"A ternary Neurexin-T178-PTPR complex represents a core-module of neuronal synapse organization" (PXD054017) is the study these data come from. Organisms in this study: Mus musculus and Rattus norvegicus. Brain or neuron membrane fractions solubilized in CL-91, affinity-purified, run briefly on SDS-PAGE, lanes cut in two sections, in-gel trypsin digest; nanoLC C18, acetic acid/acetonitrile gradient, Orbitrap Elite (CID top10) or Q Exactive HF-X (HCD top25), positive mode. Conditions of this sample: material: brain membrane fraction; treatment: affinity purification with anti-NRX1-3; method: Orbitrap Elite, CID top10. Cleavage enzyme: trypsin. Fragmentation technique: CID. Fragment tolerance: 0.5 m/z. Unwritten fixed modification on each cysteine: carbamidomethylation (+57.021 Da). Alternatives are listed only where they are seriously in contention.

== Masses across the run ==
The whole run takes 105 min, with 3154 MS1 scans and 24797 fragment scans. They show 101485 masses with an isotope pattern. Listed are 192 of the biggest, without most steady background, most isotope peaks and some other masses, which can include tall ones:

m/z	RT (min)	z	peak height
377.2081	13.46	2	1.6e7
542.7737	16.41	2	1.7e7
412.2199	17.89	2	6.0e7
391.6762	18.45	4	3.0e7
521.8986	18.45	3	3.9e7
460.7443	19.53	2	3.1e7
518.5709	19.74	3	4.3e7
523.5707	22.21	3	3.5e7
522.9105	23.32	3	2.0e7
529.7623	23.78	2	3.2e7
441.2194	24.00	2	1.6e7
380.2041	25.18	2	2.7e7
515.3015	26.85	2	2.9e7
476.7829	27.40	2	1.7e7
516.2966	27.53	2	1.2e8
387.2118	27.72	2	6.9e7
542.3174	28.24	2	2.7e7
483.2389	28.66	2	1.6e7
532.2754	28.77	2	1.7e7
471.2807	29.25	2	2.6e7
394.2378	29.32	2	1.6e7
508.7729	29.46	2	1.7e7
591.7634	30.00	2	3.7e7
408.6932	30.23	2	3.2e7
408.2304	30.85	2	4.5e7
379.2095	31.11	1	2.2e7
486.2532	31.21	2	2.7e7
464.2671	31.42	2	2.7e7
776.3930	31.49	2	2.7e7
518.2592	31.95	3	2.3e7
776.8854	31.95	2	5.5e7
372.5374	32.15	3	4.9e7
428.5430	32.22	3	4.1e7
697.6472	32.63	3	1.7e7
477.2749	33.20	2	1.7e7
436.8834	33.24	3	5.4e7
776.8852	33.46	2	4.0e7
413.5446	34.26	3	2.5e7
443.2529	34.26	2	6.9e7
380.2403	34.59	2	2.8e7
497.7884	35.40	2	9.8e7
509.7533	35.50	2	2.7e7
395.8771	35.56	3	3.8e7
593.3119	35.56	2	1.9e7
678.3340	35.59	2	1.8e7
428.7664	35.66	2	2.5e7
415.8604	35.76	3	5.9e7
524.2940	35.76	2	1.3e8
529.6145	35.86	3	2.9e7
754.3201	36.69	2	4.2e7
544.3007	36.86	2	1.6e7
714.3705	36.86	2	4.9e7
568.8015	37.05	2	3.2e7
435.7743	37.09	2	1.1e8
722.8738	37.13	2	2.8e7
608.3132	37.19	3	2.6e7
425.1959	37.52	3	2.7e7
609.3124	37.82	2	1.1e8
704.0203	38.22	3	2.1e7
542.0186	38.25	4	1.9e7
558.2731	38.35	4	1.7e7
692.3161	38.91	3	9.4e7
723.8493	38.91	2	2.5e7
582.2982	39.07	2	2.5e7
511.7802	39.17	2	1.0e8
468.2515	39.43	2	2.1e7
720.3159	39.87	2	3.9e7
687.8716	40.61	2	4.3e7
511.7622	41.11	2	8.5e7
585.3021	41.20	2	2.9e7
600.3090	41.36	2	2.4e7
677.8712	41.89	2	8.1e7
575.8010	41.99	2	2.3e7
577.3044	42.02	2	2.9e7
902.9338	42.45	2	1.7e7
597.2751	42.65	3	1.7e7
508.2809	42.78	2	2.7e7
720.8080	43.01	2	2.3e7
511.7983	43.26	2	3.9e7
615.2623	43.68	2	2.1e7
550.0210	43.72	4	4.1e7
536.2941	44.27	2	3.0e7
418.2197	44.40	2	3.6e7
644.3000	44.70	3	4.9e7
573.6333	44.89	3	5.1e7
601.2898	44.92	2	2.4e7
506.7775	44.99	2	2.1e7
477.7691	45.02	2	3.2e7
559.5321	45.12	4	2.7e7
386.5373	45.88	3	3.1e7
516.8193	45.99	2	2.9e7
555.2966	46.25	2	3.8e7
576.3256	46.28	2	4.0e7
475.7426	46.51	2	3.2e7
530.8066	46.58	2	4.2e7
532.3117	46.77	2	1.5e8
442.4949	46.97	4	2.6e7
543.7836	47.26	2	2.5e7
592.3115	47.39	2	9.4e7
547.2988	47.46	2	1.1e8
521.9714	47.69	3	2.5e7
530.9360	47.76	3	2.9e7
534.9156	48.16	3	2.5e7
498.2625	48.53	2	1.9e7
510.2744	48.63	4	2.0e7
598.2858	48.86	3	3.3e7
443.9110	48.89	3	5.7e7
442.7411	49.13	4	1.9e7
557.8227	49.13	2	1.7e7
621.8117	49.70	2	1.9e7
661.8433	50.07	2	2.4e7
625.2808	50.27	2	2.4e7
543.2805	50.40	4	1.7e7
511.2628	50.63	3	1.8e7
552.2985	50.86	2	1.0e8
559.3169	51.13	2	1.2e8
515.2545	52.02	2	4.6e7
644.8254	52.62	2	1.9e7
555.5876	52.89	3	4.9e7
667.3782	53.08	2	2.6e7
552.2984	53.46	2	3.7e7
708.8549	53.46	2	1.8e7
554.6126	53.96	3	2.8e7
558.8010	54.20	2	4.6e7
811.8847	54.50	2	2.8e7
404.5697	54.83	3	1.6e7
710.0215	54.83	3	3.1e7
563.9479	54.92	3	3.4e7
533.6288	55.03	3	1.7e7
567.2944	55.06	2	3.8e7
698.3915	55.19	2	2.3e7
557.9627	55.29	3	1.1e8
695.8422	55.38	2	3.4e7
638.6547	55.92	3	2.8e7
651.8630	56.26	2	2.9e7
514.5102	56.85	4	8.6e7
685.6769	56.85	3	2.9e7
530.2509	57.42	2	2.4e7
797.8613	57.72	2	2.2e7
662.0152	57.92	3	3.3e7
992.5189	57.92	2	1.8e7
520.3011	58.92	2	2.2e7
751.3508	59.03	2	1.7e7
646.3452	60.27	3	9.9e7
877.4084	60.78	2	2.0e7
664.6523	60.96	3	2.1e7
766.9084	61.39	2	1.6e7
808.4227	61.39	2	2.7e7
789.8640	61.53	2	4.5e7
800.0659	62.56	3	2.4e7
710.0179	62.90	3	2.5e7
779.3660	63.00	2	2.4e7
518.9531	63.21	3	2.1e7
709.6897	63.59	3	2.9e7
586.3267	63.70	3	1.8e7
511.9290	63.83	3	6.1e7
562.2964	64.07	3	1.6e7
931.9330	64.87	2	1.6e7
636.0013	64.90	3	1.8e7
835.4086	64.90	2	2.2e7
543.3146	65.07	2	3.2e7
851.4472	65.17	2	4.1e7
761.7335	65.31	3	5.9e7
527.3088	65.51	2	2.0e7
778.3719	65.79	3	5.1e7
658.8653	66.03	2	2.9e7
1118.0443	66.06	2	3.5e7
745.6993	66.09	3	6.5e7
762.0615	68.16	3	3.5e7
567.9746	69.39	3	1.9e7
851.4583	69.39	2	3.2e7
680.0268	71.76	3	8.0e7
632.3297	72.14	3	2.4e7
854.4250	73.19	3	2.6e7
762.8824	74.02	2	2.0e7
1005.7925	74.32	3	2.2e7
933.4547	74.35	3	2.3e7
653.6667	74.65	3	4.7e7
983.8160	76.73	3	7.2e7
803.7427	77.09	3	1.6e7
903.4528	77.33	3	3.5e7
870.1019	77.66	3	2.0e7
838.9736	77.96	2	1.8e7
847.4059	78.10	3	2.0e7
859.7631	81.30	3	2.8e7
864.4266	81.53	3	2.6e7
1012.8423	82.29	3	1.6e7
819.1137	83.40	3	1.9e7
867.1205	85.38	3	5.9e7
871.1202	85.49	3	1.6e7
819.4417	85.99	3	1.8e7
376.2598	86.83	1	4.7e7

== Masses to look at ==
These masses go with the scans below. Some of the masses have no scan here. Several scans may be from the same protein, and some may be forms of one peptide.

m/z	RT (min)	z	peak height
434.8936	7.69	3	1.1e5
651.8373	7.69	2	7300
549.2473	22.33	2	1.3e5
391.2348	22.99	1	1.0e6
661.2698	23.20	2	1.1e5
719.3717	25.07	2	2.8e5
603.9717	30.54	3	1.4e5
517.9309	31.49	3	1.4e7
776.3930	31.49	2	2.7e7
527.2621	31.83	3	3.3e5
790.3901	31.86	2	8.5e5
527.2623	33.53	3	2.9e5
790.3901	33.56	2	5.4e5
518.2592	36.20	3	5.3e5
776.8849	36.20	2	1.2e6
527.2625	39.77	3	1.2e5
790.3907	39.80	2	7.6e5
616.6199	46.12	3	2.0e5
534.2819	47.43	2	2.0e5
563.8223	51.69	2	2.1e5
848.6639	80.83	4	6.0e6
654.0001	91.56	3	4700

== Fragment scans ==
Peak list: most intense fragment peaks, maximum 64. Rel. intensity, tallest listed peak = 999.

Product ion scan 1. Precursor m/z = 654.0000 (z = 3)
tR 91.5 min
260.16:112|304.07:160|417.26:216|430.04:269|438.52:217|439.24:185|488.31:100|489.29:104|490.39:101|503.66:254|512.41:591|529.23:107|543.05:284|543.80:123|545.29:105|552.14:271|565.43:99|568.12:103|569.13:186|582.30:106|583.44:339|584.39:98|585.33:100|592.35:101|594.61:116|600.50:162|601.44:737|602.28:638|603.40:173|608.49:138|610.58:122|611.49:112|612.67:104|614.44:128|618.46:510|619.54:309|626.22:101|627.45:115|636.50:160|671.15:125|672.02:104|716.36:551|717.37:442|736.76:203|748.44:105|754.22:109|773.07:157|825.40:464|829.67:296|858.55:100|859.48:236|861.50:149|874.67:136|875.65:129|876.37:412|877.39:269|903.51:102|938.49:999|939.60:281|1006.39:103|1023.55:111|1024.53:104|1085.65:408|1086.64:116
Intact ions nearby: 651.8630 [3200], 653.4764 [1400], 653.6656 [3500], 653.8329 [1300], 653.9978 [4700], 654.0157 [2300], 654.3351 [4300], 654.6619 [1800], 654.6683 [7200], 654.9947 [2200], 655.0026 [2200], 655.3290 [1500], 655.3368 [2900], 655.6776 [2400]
Annotated peaks: no assignments
Candidates, best first: not identified

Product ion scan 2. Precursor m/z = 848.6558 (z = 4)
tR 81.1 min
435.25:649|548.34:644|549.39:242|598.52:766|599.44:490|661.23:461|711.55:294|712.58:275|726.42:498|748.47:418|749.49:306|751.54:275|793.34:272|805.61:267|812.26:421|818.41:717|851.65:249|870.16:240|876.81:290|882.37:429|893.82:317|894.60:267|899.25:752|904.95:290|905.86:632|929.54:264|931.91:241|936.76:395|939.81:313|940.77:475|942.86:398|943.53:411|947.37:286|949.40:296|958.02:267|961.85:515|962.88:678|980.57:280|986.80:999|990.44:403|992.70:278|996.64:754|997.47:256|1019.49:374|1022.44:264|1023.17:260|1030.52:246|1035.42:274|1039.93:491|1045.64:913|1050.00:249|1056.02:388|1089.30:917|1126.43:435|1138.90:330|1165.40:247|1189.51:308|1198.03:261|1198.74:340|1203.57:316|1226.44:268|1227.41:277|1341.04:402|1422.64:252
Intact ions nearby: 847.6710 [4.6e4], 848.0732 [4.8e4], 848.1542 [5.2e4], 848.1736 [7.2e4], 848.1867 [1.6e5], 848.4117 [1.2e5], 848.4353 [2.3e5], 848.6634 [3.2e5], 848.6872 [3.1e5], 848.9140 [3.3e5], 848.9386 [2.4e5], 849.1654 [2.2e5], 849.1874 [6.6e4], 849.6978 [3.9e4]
Annotated peaks: b10+ = 1045.64, y8+ = 996.64, y3+ = 435.25, y4+ = 548.34, b17++ = 961.85, b22++ = 1126.43, y6+ = 748.47, b18++ = 990.44, b24++ = 1198.74, y8+ iso1 = 997.47, b28++ = 1422.64, y4+ iso1 = 549.39
Candidates, best first:
1. LADQCTGLQ[Deamidated]GFLVFHSFGGGTGSGFTSLLMER	40%
2. LADQ[Deamidated]CTGLQGFLVFHSFGGGTGSGFTSLLMER	35%
Localization is not certain.

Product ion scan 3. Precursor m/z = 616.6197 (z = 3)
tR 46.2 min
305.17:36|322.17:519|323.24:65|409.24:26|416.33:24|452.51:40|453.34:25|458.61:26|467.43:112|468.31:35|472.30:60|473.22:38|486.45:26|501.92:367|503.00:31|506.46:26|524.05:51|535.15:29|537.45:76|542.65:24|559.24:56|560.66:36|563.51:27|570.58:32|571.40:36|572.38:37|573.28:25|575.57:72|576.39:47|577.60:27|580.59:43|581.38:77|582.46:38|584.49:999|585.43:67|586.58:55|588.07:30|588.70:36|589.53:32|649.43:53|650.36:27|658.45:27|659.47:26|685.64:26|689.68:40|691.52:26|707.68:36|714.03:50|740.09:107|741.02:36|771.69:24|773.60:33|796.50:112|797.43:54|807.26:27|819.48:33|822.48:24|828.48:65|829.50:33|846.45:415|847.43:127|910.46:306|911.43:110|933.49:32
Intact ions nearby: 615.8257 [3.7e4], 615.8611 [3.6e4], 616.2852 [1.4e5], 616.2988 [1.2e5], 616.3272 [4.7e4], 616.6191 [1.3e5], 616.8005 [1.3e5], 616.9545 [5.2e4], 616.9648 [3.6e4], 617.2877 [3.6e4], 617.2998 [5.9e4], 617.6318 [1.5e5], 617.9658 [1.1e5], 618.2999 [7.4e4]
Annotated peaks: no assignments
Candidates, best first: unknown

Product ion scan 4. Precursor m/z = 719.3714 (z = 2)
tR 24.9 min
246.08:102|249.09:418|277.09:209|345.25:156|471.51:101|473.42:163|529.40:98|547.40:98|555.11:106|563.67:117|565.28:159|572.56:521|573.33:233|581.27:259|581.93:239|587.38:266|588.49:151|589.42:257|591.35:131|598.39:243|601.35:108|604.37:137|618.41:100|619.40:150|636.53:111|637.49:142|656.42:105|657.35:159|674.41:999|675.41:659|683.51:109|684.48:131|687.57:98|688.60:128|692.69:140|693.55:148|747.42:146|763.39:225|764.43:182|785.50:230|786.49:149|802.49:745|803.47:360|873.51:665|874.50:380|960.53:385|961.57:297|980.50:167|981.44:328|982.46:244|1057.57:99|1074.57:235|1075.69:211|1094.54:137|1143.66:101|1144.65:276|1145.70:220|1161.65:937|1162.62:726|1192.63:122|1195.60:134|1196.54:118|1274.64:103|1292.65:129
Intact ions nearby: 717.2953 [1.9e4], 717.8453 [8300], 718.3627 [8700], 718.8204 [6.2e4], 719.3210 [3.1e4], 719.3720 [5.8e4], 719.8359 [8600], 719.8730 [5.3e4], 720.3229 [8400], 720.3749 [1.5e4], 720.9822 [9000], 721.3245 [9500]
Annotated peaks: y7+ = 674.41, y12+ = 1161.65, y8+ = 802.49, y12+ iso1 = 1162.62, y9+ = 873.51, a2+ = 249.09, y10+ = 960.53, y9+ iso1 = 874.50, y8+ iso1 = 803.47, y10+ iso1 = 961.57, y6+ = 587.38, y11+ = 1074.57, b2+ = 277.09, y5+ = 473.42, b5+ = 565.28, y7-NH3+ = 657.35, y3+ = 345.25, b6-NH3+ = 619.40, b7-NH3+ = 747.42, b12+ = 1192.63, y7-H2O+ = 656.42, y13+ or b13-NH3+ = 1274.64, y2+ = 246.08, b6-H2O+ = 618.41, y11-NH3+ = 1057.57
Candidates, best first:
1. YISNSAQSNGAVVK	99%

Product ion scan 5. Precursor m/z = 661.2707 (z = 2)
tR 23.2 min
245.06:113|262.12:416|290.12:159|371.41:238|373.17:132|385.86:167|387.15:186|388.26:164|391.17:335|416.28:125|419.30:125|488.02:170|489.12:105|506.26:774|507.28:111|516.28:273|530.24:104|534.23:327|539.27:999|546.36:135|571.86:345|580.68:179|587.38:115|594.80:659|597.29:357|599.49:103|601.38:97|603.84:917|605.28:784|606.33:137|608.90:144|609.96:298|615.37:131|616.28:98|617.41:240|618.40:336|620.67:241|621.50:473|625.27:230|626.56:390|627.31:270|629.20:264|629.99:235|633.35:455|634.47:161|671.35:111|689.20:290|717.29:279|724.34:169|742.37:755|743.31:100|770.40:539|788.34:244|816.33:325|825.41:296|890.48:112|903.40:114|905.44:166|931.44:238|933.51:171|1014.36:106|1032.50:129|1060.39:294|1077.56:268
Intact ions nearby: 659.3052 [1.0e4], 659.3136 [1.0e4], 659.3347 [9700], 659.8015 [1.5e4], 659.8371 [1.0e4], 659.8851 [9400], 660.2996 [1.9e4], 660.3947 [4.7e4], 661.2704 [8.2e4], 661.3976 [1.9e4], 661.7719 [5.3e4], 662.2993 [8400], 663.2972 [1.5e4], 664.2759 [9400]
Annotated peaks: no assignments
Candidates, best first: no reliable match

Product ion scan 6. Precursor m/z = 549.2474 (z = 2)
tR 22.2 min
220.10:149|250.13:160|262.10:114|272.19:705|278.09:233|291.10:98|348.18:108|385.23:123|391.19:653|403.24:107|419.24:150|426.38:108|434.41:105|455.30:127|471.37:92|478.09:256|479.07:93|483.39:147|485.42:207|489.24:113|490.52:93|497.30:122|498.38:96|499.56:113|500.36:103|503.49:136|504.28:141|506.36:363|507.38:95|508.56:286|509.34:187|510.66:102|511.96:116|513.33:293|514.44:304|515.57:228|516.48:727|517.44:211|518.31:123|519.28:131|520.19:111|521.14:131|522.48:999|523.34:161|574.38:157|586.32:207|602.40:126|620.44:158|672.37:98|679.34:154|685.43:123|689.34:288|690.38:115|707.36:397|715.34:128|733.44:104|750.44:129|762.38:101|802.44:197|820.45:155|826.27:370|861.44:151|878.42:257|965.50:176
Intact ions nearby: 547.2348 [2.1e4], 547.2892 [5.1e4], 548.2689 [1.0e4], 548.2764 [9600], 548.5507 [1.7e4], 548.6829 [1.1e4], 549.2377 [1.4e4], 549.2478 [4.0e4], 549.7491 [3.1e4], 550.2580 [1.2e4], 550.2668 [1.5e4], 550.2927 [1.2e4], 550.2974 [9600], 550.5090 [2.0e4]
Annotated peaks: b3+ = 391.19, y7+ = 707.36, y5+ = 506.36, b8+ = 878.42, b4+ = 478.09, b2+ = 278.09, b9+ = 965.50, a2+ = 250.13, y6+ = 620.44, b5-H2O+ = 574.38, y8+ = 820.45, b6+ = 679.34, b8-NH3+ = 861.44, y4+ = 419.24, y2+ = 220.10, b7+ = 750.44, y3+ = 348.18, b7-NH3+ = 733.44, y5+ iso1 = 507.38, b4+ iso1 = 479.07
Candidates, best first:
1. NYISNSAQSN	99%

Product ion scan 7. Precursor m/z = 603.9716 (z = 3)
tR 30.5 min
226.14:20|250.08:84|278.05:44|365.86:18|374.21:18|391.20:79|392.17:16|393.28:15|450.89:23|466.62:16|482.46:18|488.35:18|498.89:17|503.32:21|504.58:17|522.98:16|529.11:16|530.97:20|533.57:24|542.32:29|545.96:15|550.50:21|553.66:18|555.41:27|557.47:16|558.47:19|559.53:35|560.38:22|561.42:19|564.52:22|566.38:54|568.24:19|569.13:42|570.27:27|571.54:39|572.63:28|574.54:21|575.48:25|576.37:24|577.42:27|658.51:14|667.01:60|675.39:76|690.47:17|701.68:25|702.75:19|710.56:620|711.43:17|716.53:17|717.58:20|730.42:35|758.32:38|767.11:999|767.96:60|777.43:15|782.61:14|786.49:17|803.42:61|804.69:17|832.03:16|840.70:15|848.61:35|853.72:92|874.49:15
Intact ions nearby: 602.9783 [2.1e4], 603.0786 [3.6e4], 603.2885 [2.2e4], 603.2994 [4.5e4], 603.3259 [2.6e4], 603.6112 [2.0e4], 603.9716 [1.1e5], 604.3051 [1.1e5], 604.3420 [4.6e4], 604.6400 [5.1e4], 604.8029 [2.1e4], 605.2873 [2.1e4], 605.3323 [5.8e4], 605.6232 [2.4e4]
Annotated peaks: y15++ = 767.11, y14++ = 710.56, a2+ = 250.08, b3+ = 391.20, y13++ = 667.01, b2+ = 278.05, y7+ = 730.42, y16++ = 848.61, y4+ = 503.32, b3+ iso1 = 392.17
Candidates, best first:
1. NYISNSAQSN[Deamidated]GAVVKEK	90%
2. NYISNSAQ[Deamidated]SNGAVVKEK	5%
Localization is not certain.

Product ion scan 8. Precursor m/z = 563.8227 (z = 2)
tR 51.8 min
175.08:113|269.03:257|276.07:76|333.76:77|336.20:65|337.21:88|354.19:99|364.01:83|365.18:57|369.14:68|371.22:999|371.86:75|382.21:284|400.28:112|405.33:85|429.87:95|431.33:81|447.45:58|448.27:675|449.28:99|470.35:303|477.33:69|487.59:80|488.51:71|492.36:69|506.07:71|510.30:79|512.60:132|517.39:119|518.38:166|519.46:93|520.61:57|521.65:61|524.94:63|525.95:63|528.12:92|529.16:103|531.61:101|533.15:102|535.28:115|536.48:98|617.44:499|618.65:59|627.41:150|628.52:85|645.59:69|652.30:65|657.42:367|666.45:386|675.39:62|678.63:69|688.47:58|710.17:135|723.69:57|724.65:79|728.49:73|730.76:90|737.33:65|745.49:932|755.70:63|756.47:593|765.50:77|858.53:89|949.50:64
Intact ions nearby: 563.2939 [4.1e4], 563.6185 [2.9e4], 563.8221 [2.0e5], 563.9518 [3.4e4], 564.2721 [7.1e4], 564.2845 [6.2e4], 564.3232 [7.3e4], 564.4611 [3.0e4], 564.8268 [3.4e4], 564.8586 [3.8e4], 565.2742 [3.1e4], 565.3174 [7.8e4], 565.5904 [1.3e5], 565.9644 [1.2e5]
Annotated peaks: no assignments
Candidates, best first: no confident match

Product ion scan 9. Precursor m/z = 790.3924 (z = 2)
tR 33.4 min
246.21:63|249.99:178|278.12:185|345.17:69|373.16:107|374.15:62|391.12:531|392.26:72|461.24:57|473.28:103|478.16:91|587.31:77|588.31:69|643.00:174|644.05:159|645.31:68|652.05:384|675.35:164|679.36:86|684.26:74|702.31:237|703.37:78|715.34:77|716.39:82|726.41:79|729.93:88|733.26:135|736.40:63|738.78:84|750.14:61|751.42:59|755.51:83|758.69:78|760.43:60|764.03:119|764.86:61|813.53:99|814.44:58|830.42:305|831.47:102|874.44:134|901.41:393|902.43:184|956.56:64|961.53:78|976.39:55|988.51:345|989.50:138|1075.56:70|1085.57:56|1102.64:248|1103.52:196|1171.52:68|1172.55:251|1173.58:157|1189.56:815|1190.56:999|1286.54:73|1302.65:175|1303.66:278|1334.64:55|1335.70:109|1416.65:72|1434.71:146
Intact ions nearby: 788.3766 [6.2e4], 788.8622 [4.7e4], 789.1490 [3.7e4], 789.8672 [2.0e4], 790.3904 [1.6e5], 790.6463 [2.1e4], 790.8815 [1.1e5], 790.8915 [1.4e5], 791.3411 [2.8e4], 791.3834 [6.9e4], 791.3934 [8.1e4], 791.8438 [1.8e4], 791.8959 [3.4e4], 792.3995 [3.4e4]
Against scan 4, this peptide measures about 142.04 Da heavier. The peaks in common include scan 4's y2+, y3+, y5+ and y6+. Moved by the same mass: scan 4's b12+ to 1334.64 (b13+ here), y10+ to 1102.64 (y11+ here).
Annotated peaks: y12+ = 1189.56, b3+ = 391.12, y9+ = 901.41, y13++ = 652.05, y10+ = 988.51, y8+ = 830.42, y12-NH3+ = 1172.55, y11+ = 1102.64, y7+ = 702.31, y11+ iso1 = 1103.52, b2+ = 278.12, y9+ iso1 = 902.43, a2+ = 249.99, y13+ = 1302.65, y13-H2O++ = 643.00, y12-NH3+ iso1 = 1173.58, y10+ iso1 = 989.50, b7-NH3+ or y14++ = 733.26, b3-H2O+ = 373.16, y5+ = 473.28, y8+ iso1 = 831.47, b4+ = 478.16, b6+ = 679.36, y7+ iso1 = 703.37, y6+ = 587.31, y7-H2O+ = 684.26, b14-NH3+ = 1416.65, b3+ iso1 = 392.26, y3+ = 345.17, y12-H2O+ = 1171.52, y2+ = 246.21, b4-NH3+ = 461.24, y11-NH3+ = 1085.57, b9-NH3+ = 976.39, b13+ = 1334.64
Candidates, best first:
1. NYISNSAQS[Formyl]NGAVVK	90%

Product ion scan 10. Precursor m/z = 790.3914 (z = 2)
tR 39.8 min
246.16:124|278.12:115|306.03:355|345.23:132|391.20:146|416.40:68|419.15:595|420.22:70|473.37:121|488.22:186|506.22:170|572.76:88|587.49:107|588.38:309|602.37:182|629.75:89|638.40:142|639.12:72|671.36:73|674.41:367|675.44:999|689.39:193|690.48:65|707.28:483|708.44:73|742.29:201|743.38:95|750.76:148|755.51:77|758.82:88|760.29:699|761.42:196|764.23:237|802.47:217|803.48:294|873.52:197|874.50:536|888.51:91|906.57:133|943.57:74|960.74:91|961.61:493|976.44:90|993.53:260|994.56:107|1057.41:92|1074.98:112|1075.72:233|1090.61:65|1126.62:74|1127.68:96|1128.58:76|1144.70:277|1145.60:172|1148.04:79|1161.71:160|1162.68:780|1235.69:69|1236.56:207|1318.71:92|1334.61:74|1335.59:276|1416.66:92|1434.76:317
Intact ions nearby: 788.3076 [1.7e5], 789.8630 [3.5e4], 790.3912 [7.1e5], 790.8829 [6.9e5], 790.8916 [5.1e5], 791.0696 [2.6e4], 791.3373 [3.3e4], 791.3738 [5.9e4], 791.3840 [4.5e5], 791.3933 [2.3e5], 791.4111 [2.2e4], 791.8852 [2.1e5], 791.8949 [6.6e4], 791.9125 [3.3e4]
Same precursor as scan 9, but 6 min later. A modification may sit on another residue here, which would move the fragments between the two sites. Shared peaks include scan 9's b13+, y2+, y3+, y5+ and y6+.
Annotated peaks: b7-H2O+ = 760.29, b3+ = 419.15, b6+ = 707.28, y7+ = 674.41, b2+ = 306.03, b9+ = 993.53, y8+ = 802.47, y9+ = 873.52, b7-H2O+ iso1 = 761.42, b6-H2O+ = 689.39, b4-H2O+ = 488.22, b5-H2O+ = 602.37, b4+ = 506.22, y12+ = 1161.71, a3+ = 391.20, b8+ = 906.57, y3+ = 345.23, y2+ = 246.16, y5+ = 473.37, a2+ = 278.12, y6+ = 587.49, b9+ iso1 = 994.56, b14-NH3+ = 1416.66, b9-NH3+ = 976.44, b13+ = 1334.61, y10-NH3+ = 943.57, b6+ iso1 = 708.44, b3+ iso1 = 420.22, b12+ = 1235.69, y4+ = 416.40, b6-H2O+ iso1 = 690.48, b10-NH3+ = 1090.61
Candidates, best first:
1. [Formyl]-NYISNSAQSNGAVVK	90%

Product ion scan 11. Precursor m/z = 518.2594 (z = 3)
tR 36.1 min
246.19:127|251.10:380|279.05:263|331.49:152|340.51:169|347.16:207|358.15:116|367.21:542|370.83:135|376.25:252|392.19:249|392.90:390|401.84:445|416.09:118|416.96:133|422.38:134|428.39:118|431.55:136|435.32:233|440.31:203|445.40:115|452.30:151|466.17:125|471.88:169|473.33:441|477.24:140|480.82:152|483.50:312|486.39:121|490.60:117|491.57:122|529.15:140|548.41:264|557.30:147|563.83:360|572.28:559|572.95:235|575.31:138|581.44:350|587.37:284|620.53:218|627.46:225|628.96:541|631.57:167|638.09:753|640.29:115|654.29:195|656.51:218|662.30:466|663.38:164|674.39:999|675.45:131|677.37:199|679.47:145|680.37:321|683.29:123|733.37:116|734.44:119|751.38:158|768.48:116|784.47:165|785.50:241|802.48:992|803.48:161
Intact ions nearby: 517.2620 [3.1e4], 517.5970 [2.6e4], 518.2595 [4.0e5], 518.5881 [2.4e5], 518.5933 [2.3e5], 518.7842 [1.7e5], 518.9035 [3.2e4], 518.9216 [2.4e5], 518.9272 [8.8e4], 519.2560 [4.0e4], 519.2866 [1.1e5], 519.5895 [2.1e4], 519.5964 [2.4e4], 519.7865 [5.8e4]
Relative to scan 7, this peptide measures about 257.14 Da lighter. Shifted by that mass, divided by the ion's charge: that scan's y4+ to 246.19 (y2+ here), y7+ to 473.33 (y5+ here), y15++ to 638.09 (y13++ here).
Annotated peaks: y7+ = 674.39, y8+ = 802.48, y13++ = 638.09, b7-H2O++ = 367.21, b6-H2O+ = 662.30, y8++ = 401.84, y5+ = 473.33, a2+ = 251.10, y12++ = 581.44, b6+ = 680.37, y6+ = 587.37, b2+ = 279.05, b7++ = 376.25, b3+ = 392.19, b8++ = 440.31, b13++ = 654.29, b6-H2O+ iso1 = 663.38, y8+ iso1 = 803.48, b7+ = 751.38, y10++ = 480.82, b5-H2O+ = 575.31, y7+ iso1 = 675.45, y2+ = 246.19, b7-H2O+ = 733.37
Candidates, best first:
1. N[Deamidated]YISNSAQSNGAVVK	90%

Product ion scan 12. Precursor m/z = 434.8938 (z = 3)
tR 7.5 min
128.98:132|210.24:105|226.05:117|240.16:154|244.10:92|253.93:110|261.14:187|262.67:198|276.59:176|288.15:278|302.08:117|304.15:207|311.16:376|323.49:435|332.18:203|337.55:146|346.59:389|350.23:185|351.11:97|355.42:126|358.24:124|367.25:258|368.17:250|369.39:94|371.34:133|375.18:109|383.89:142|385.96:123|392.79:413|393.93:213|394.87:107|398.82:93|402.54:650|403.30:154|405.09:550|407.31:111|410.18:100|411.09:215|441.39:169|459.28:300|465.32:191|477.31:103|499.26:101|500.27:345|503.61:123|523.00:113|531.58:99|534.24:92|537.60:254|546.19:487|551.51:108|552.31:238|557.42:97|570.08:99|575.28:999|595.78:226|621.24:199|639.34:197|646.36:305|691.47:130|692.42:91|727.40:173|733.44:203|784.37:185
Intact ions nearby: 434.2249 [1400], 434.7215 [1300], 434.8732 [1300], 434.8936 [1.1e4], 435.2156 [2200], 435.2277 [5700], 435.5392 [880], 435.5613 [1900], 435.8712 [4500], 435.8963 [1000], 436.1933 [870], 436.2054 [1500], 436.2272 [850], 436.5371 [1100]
Annotated peaks: y5+ = 575.28, y6++ = 323.49, y6+ = 646.36, y9++ = 459.28, y7++ = 367.25, b5-H2O+ = 552.31, y3+ = 332.18, y7+ = 733.44, y2+ = 261.14, b2-H2O+ = 240.16, a3+ or y7-H2O++ = 358.24
Candidates, best first:
1. EKQPSSAKS[Formyl]ANK	60%
2. EKQPSSAK[Formyl]SANK	30%
Localization is not certain.

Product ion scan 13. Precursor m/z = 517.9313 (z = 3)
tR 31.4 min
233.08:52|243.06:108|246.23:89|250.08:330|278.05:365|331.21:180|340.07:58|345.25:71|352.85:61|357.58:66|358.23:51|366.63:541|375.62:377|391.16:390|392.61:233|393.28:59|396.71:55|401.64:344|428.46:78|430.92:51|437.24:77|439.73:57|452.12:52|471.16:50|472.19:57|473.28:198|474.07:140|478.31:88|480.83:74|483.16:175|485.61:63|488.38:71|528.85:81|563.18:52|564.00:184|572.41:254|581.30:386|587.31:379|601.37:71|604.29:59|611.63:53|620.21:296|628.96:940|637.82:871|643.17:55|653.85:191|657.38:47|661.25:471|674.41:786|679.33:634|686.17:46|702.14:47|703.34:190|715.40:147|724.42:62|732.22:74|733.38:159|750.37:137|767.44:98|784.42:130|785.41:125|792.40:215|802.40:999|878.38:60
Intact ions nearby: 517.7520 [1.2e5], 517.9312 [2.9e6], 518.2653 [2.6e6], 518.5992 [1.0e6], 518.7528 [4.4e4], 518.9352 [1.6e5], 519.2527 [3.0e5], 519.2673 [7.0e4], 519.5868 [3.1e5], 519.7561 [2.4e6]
Relative to scan 11, this peptide measures about 0.98 Da lighter. Recurring here: that scan's y5+, y6+, y7+, y8+, y8++, y10++, y12++ and y13++.
Annotated peaks: y8+ = 802.40, y13++ = 637.82, y7+ = 674.41, b6+ = 679.33, b7-H2O++ = 366.63, b6-H2O+ = 661.25, b3+ = 391.16, y12++ = 581.30, y6+ = 587.31, b7++ = 375.62, b2+ = 278.05, y8++ = 401.64, a2+ = 250.08, y12-H2O++ = 572.41, y5+ = 473.28, b13++ = 653.85, b14++ = 703.34, b9++ = 483.16, b7+ = 750.37, y8-H2O+ = 784.42, y2+ = 246.23, b4+ = 478.31, y11-H2O++ = 528.85, y9++ = 437.24, y10++ = 480.83, y3+ = 345.25, b8+ = 878.38, b12++ = 604.29, b8++ = 439.73
Candidates, best first:
1. NYISNSAQSNGAVVK	99%

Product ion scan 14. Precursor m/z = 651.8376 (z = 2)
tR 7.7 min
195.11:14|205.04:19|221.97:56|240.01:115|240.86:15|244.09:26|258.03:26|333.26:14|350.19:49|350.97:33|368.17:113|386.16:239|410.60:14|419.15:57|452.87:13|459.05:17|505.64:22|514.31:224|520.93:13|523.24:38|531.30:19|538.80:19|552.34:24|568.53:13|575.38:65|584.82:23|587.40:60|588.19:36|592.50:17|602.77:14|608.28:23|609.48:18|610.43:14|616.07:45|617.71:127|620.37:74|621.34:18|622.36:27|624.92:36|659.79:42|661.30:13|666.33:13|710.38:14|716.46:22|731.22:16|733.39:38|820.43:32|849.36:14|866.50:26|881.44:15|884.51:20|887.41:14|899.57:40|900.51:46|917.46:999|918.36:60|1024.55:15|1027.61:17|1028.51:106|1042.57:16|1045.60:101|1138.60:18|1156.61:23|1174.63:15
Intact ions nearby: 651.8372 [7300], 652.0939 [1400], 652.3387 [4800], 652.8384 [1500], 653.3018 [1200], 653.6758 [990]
Annotated peaks: y9+ = 917.46, b3+ = 386.16, y10-H2O++ = 514.31, b2-H2O+ = 240.01, b3-H2O+ = 368.17, y10-NH3+ = 1028.51, y10+ = 1045.60, y5+ = 575.38, y9+ iso1 = 918.36, y11++ = 587.40, y4+ = 419.15, y9-NH3+ = 900.51, y9-H2O+ = 899.57, y10++ = 523.24, y7+ = 733.39, y8+ = 820.43, y2-NH3+ = 244.09, b2+ = 258.03, b8-H2O+ = 866.50, b5-H2O+ = 552.34, y7-NH3+ = 716.46
Candidates, best first:
1. EKQPSSAK[Formyl]SANK	75%
2. EKQPSS[Formyl]AKSANK	10%
Localization is not certain.

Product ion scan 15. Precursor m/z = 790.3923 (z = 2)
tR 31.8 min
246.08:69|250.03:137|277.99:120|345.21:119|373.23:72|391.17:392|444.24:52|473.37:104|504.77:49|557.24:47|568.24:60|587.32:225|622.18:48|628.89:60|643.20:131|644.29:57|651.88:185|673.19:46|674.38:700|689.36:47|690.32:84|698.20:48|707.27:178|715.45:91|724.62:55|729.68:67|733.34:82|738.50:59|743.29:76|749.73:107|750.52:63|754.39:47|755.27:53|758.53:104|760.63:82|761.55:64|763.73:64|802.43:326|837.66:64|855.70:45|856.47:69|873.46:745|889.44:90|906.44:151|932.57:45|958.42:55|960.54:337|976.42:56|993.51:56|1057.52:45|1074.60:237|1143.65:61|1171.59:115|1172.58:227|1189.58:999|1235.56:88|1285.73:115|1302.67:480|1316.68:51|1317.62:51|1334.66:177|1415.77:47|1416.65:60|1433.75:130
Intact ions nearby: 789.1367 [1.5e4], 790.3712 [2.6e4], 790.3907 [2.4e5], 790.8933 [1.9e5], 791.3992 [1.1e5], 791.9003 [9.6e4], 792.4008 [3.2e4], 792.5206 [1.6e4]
Same precursor as scan 9, but 2 min earlier. A modification may sit on another residue here, which would move the fragments between the two sites. Recurring here: scan 9's b13+, y2+, y3+, y5+, y6+, y12+, y13+ and y13++.
Annotated peaks: y12+ = 1189.58, y9+ = 873.46, y7+ = 674.38, y13+ = 1302.67, b3+ = 391.17, y10+ = 960.54, y8+ = 802.43, y11+ = 1074.60, y12-NH3+ = 1172.58, y6+ = 587.32, y13++ = 651.88, b6+ = 707.27, b13+ = 1334.66, b8+ = 906.44, a2+ = 250.03, b14+ = 1433.75, b2+ = 277.99, y3+ = 345.21, y12-H2O+ = 1171.59, y13-NH3+ = 1285.73, y5+ = 473.37, b8-NH3+ = 889.44, b12+ = 1235.56, b6-NH3+ = 690.32, y14++ = 733.34, b3-H2O+ = 373.23, y2+ = 246.08, y9-NH3+ = 856.47, b14-NH3+ = 1416.65, b9-NH3+ = 976.42, b9+ = 993.51, b13-H2O+ = 1316.68, b14-H2O+ = 1415.77, b6-H2O+ = 689.36, y11-NH3+ = 1057.52
Candidates, best first:
1. NYIS[Formyl]NSAQSNGAVVK	90%

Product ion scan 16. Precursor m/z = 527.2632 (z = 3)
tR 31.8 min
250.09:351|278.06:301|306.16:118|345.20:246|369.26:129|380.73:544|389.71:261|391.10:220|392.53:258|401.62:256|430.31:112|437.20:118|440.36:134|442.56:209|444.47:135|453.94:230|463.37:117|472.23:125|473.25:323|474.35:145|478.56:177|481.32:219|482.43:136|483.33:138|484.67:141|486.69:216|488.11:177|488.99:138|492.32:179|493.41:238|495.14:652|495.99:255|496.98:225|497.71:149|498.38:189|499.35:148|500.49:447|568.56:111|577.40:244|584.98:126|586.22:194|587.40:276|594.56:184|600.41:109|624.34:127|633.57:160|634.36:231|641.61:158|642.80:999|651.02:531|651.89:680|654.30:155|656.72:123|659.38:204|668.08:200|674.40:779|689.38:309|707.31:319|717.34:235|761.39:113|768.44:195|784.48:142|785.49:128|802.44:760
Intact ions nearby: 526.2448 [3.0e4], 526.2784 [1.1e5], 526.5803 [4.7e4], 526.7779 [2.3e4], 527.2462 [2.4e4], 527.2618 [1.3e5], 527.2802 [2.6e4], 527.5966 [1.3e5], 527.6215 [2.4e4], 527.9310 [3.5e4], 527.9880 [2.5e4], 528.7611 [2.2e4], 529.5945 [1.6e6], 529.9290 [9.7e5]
Annotated peaks: y7+ = 674.40, y8+ = 802.44, y13++ = 651.89, b7-H2O++ = 380.73, a2+ = 250.09, y5+ = 473.25, b6+ = 707.31, b2+ = 278.06, y6+ = 587.40, b7++ = 389.71, y8++ = 401.62, y3+ = 345.20, b14++ = 717.34, b8++ = 453.94, b3+ = 391.10, b13++ = 668.08, y9++ = 437.20
Candidates, best first:
1. NYIS[Formyl]NSAQSNGAVVK	50%
2. NYISNS[Formyl]AQSNGAVVK	35%
Localization is not certain.

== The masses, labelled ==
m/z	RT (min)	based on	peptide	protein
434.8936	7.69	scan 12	EKQPSSAKS[Formyl]ANK (site uncertain)	Nrxn1
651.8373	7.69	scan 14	EKQPSSAK[Formyl]SANK (site uncertain)	Nrxn1
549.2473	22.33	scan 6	NYISNSAQSN	Nrxn1 (or a close relative)
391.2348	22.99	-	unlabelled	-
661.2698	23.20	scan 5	unlabelled	-
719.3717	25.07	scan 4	YISNSAQSNGAVVK	Nrxn1 (or a close relative)
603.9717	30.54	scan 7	NYISNSAQSN[Deamidated]GAVVKEK (site uncertain)	Nrxn1 (or a close relative)
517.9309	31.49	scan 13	NYISNSAQSNGAVVK	Nrxn1 (or a close relative)
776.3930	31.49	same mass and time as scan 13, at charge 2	NYISNSAQSNGAVVK	Nrxn1 (or a close relative)
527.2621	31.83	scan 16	NYIS[Formyl]NSAQSNGAVVK (site uncertain)	Nrxn1 (or a close relative)
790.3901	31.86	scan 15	NYIS[Formyl]NSAQSNGAVVK	Nrxn1 (or a close relative)
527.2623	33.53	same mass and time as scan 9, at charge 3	NYISNSAQS[Formyl]NGAVVK	Nrxn1 (or a close relative)
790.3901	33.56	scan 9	NYISNSAQS[Formyl]NGAVVK	Nrxn1 (or a close relative)
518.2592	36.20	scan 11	N[Deamidated]YISNSAQSNGAVVK	Nrxn1 (or a close relative)
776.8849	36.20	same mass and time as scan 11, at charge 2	N[Deamidated]YISNSAQSNGAVVK	Nrxn1 (or a close relative)
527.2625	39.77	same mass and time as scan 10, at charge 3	[Formyl]-NYISNSAQSNGAVVK	Nrxn1 (or a close relative)
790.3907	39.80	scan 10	[Formyl]-NYISNSAQSNGAVVK	Nrxn1 (or a close relative)
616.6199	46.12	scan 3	unlabelled	-
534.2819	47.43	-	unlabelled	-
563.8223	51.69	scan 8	unlabelled	-
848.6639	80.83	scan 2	LADQCTGLQ[Deamidated]GFLVFHSFGGGTGSGFTSLLMER (only a guess)	Tuba1a (or a close relative), if the peptide is right
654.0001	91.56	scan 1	unlabelled	-

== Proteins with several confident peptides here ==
- Scans 4, 6, 7, 9, 10, 11, 12, 13, 14, 15 and 16: 5 peptides of Neurexin-1 (Nrxn1, Q9CS84). These scans cover residues 1477-1503 of its 1514 residues. 4 of the peptides could also come from a close relative.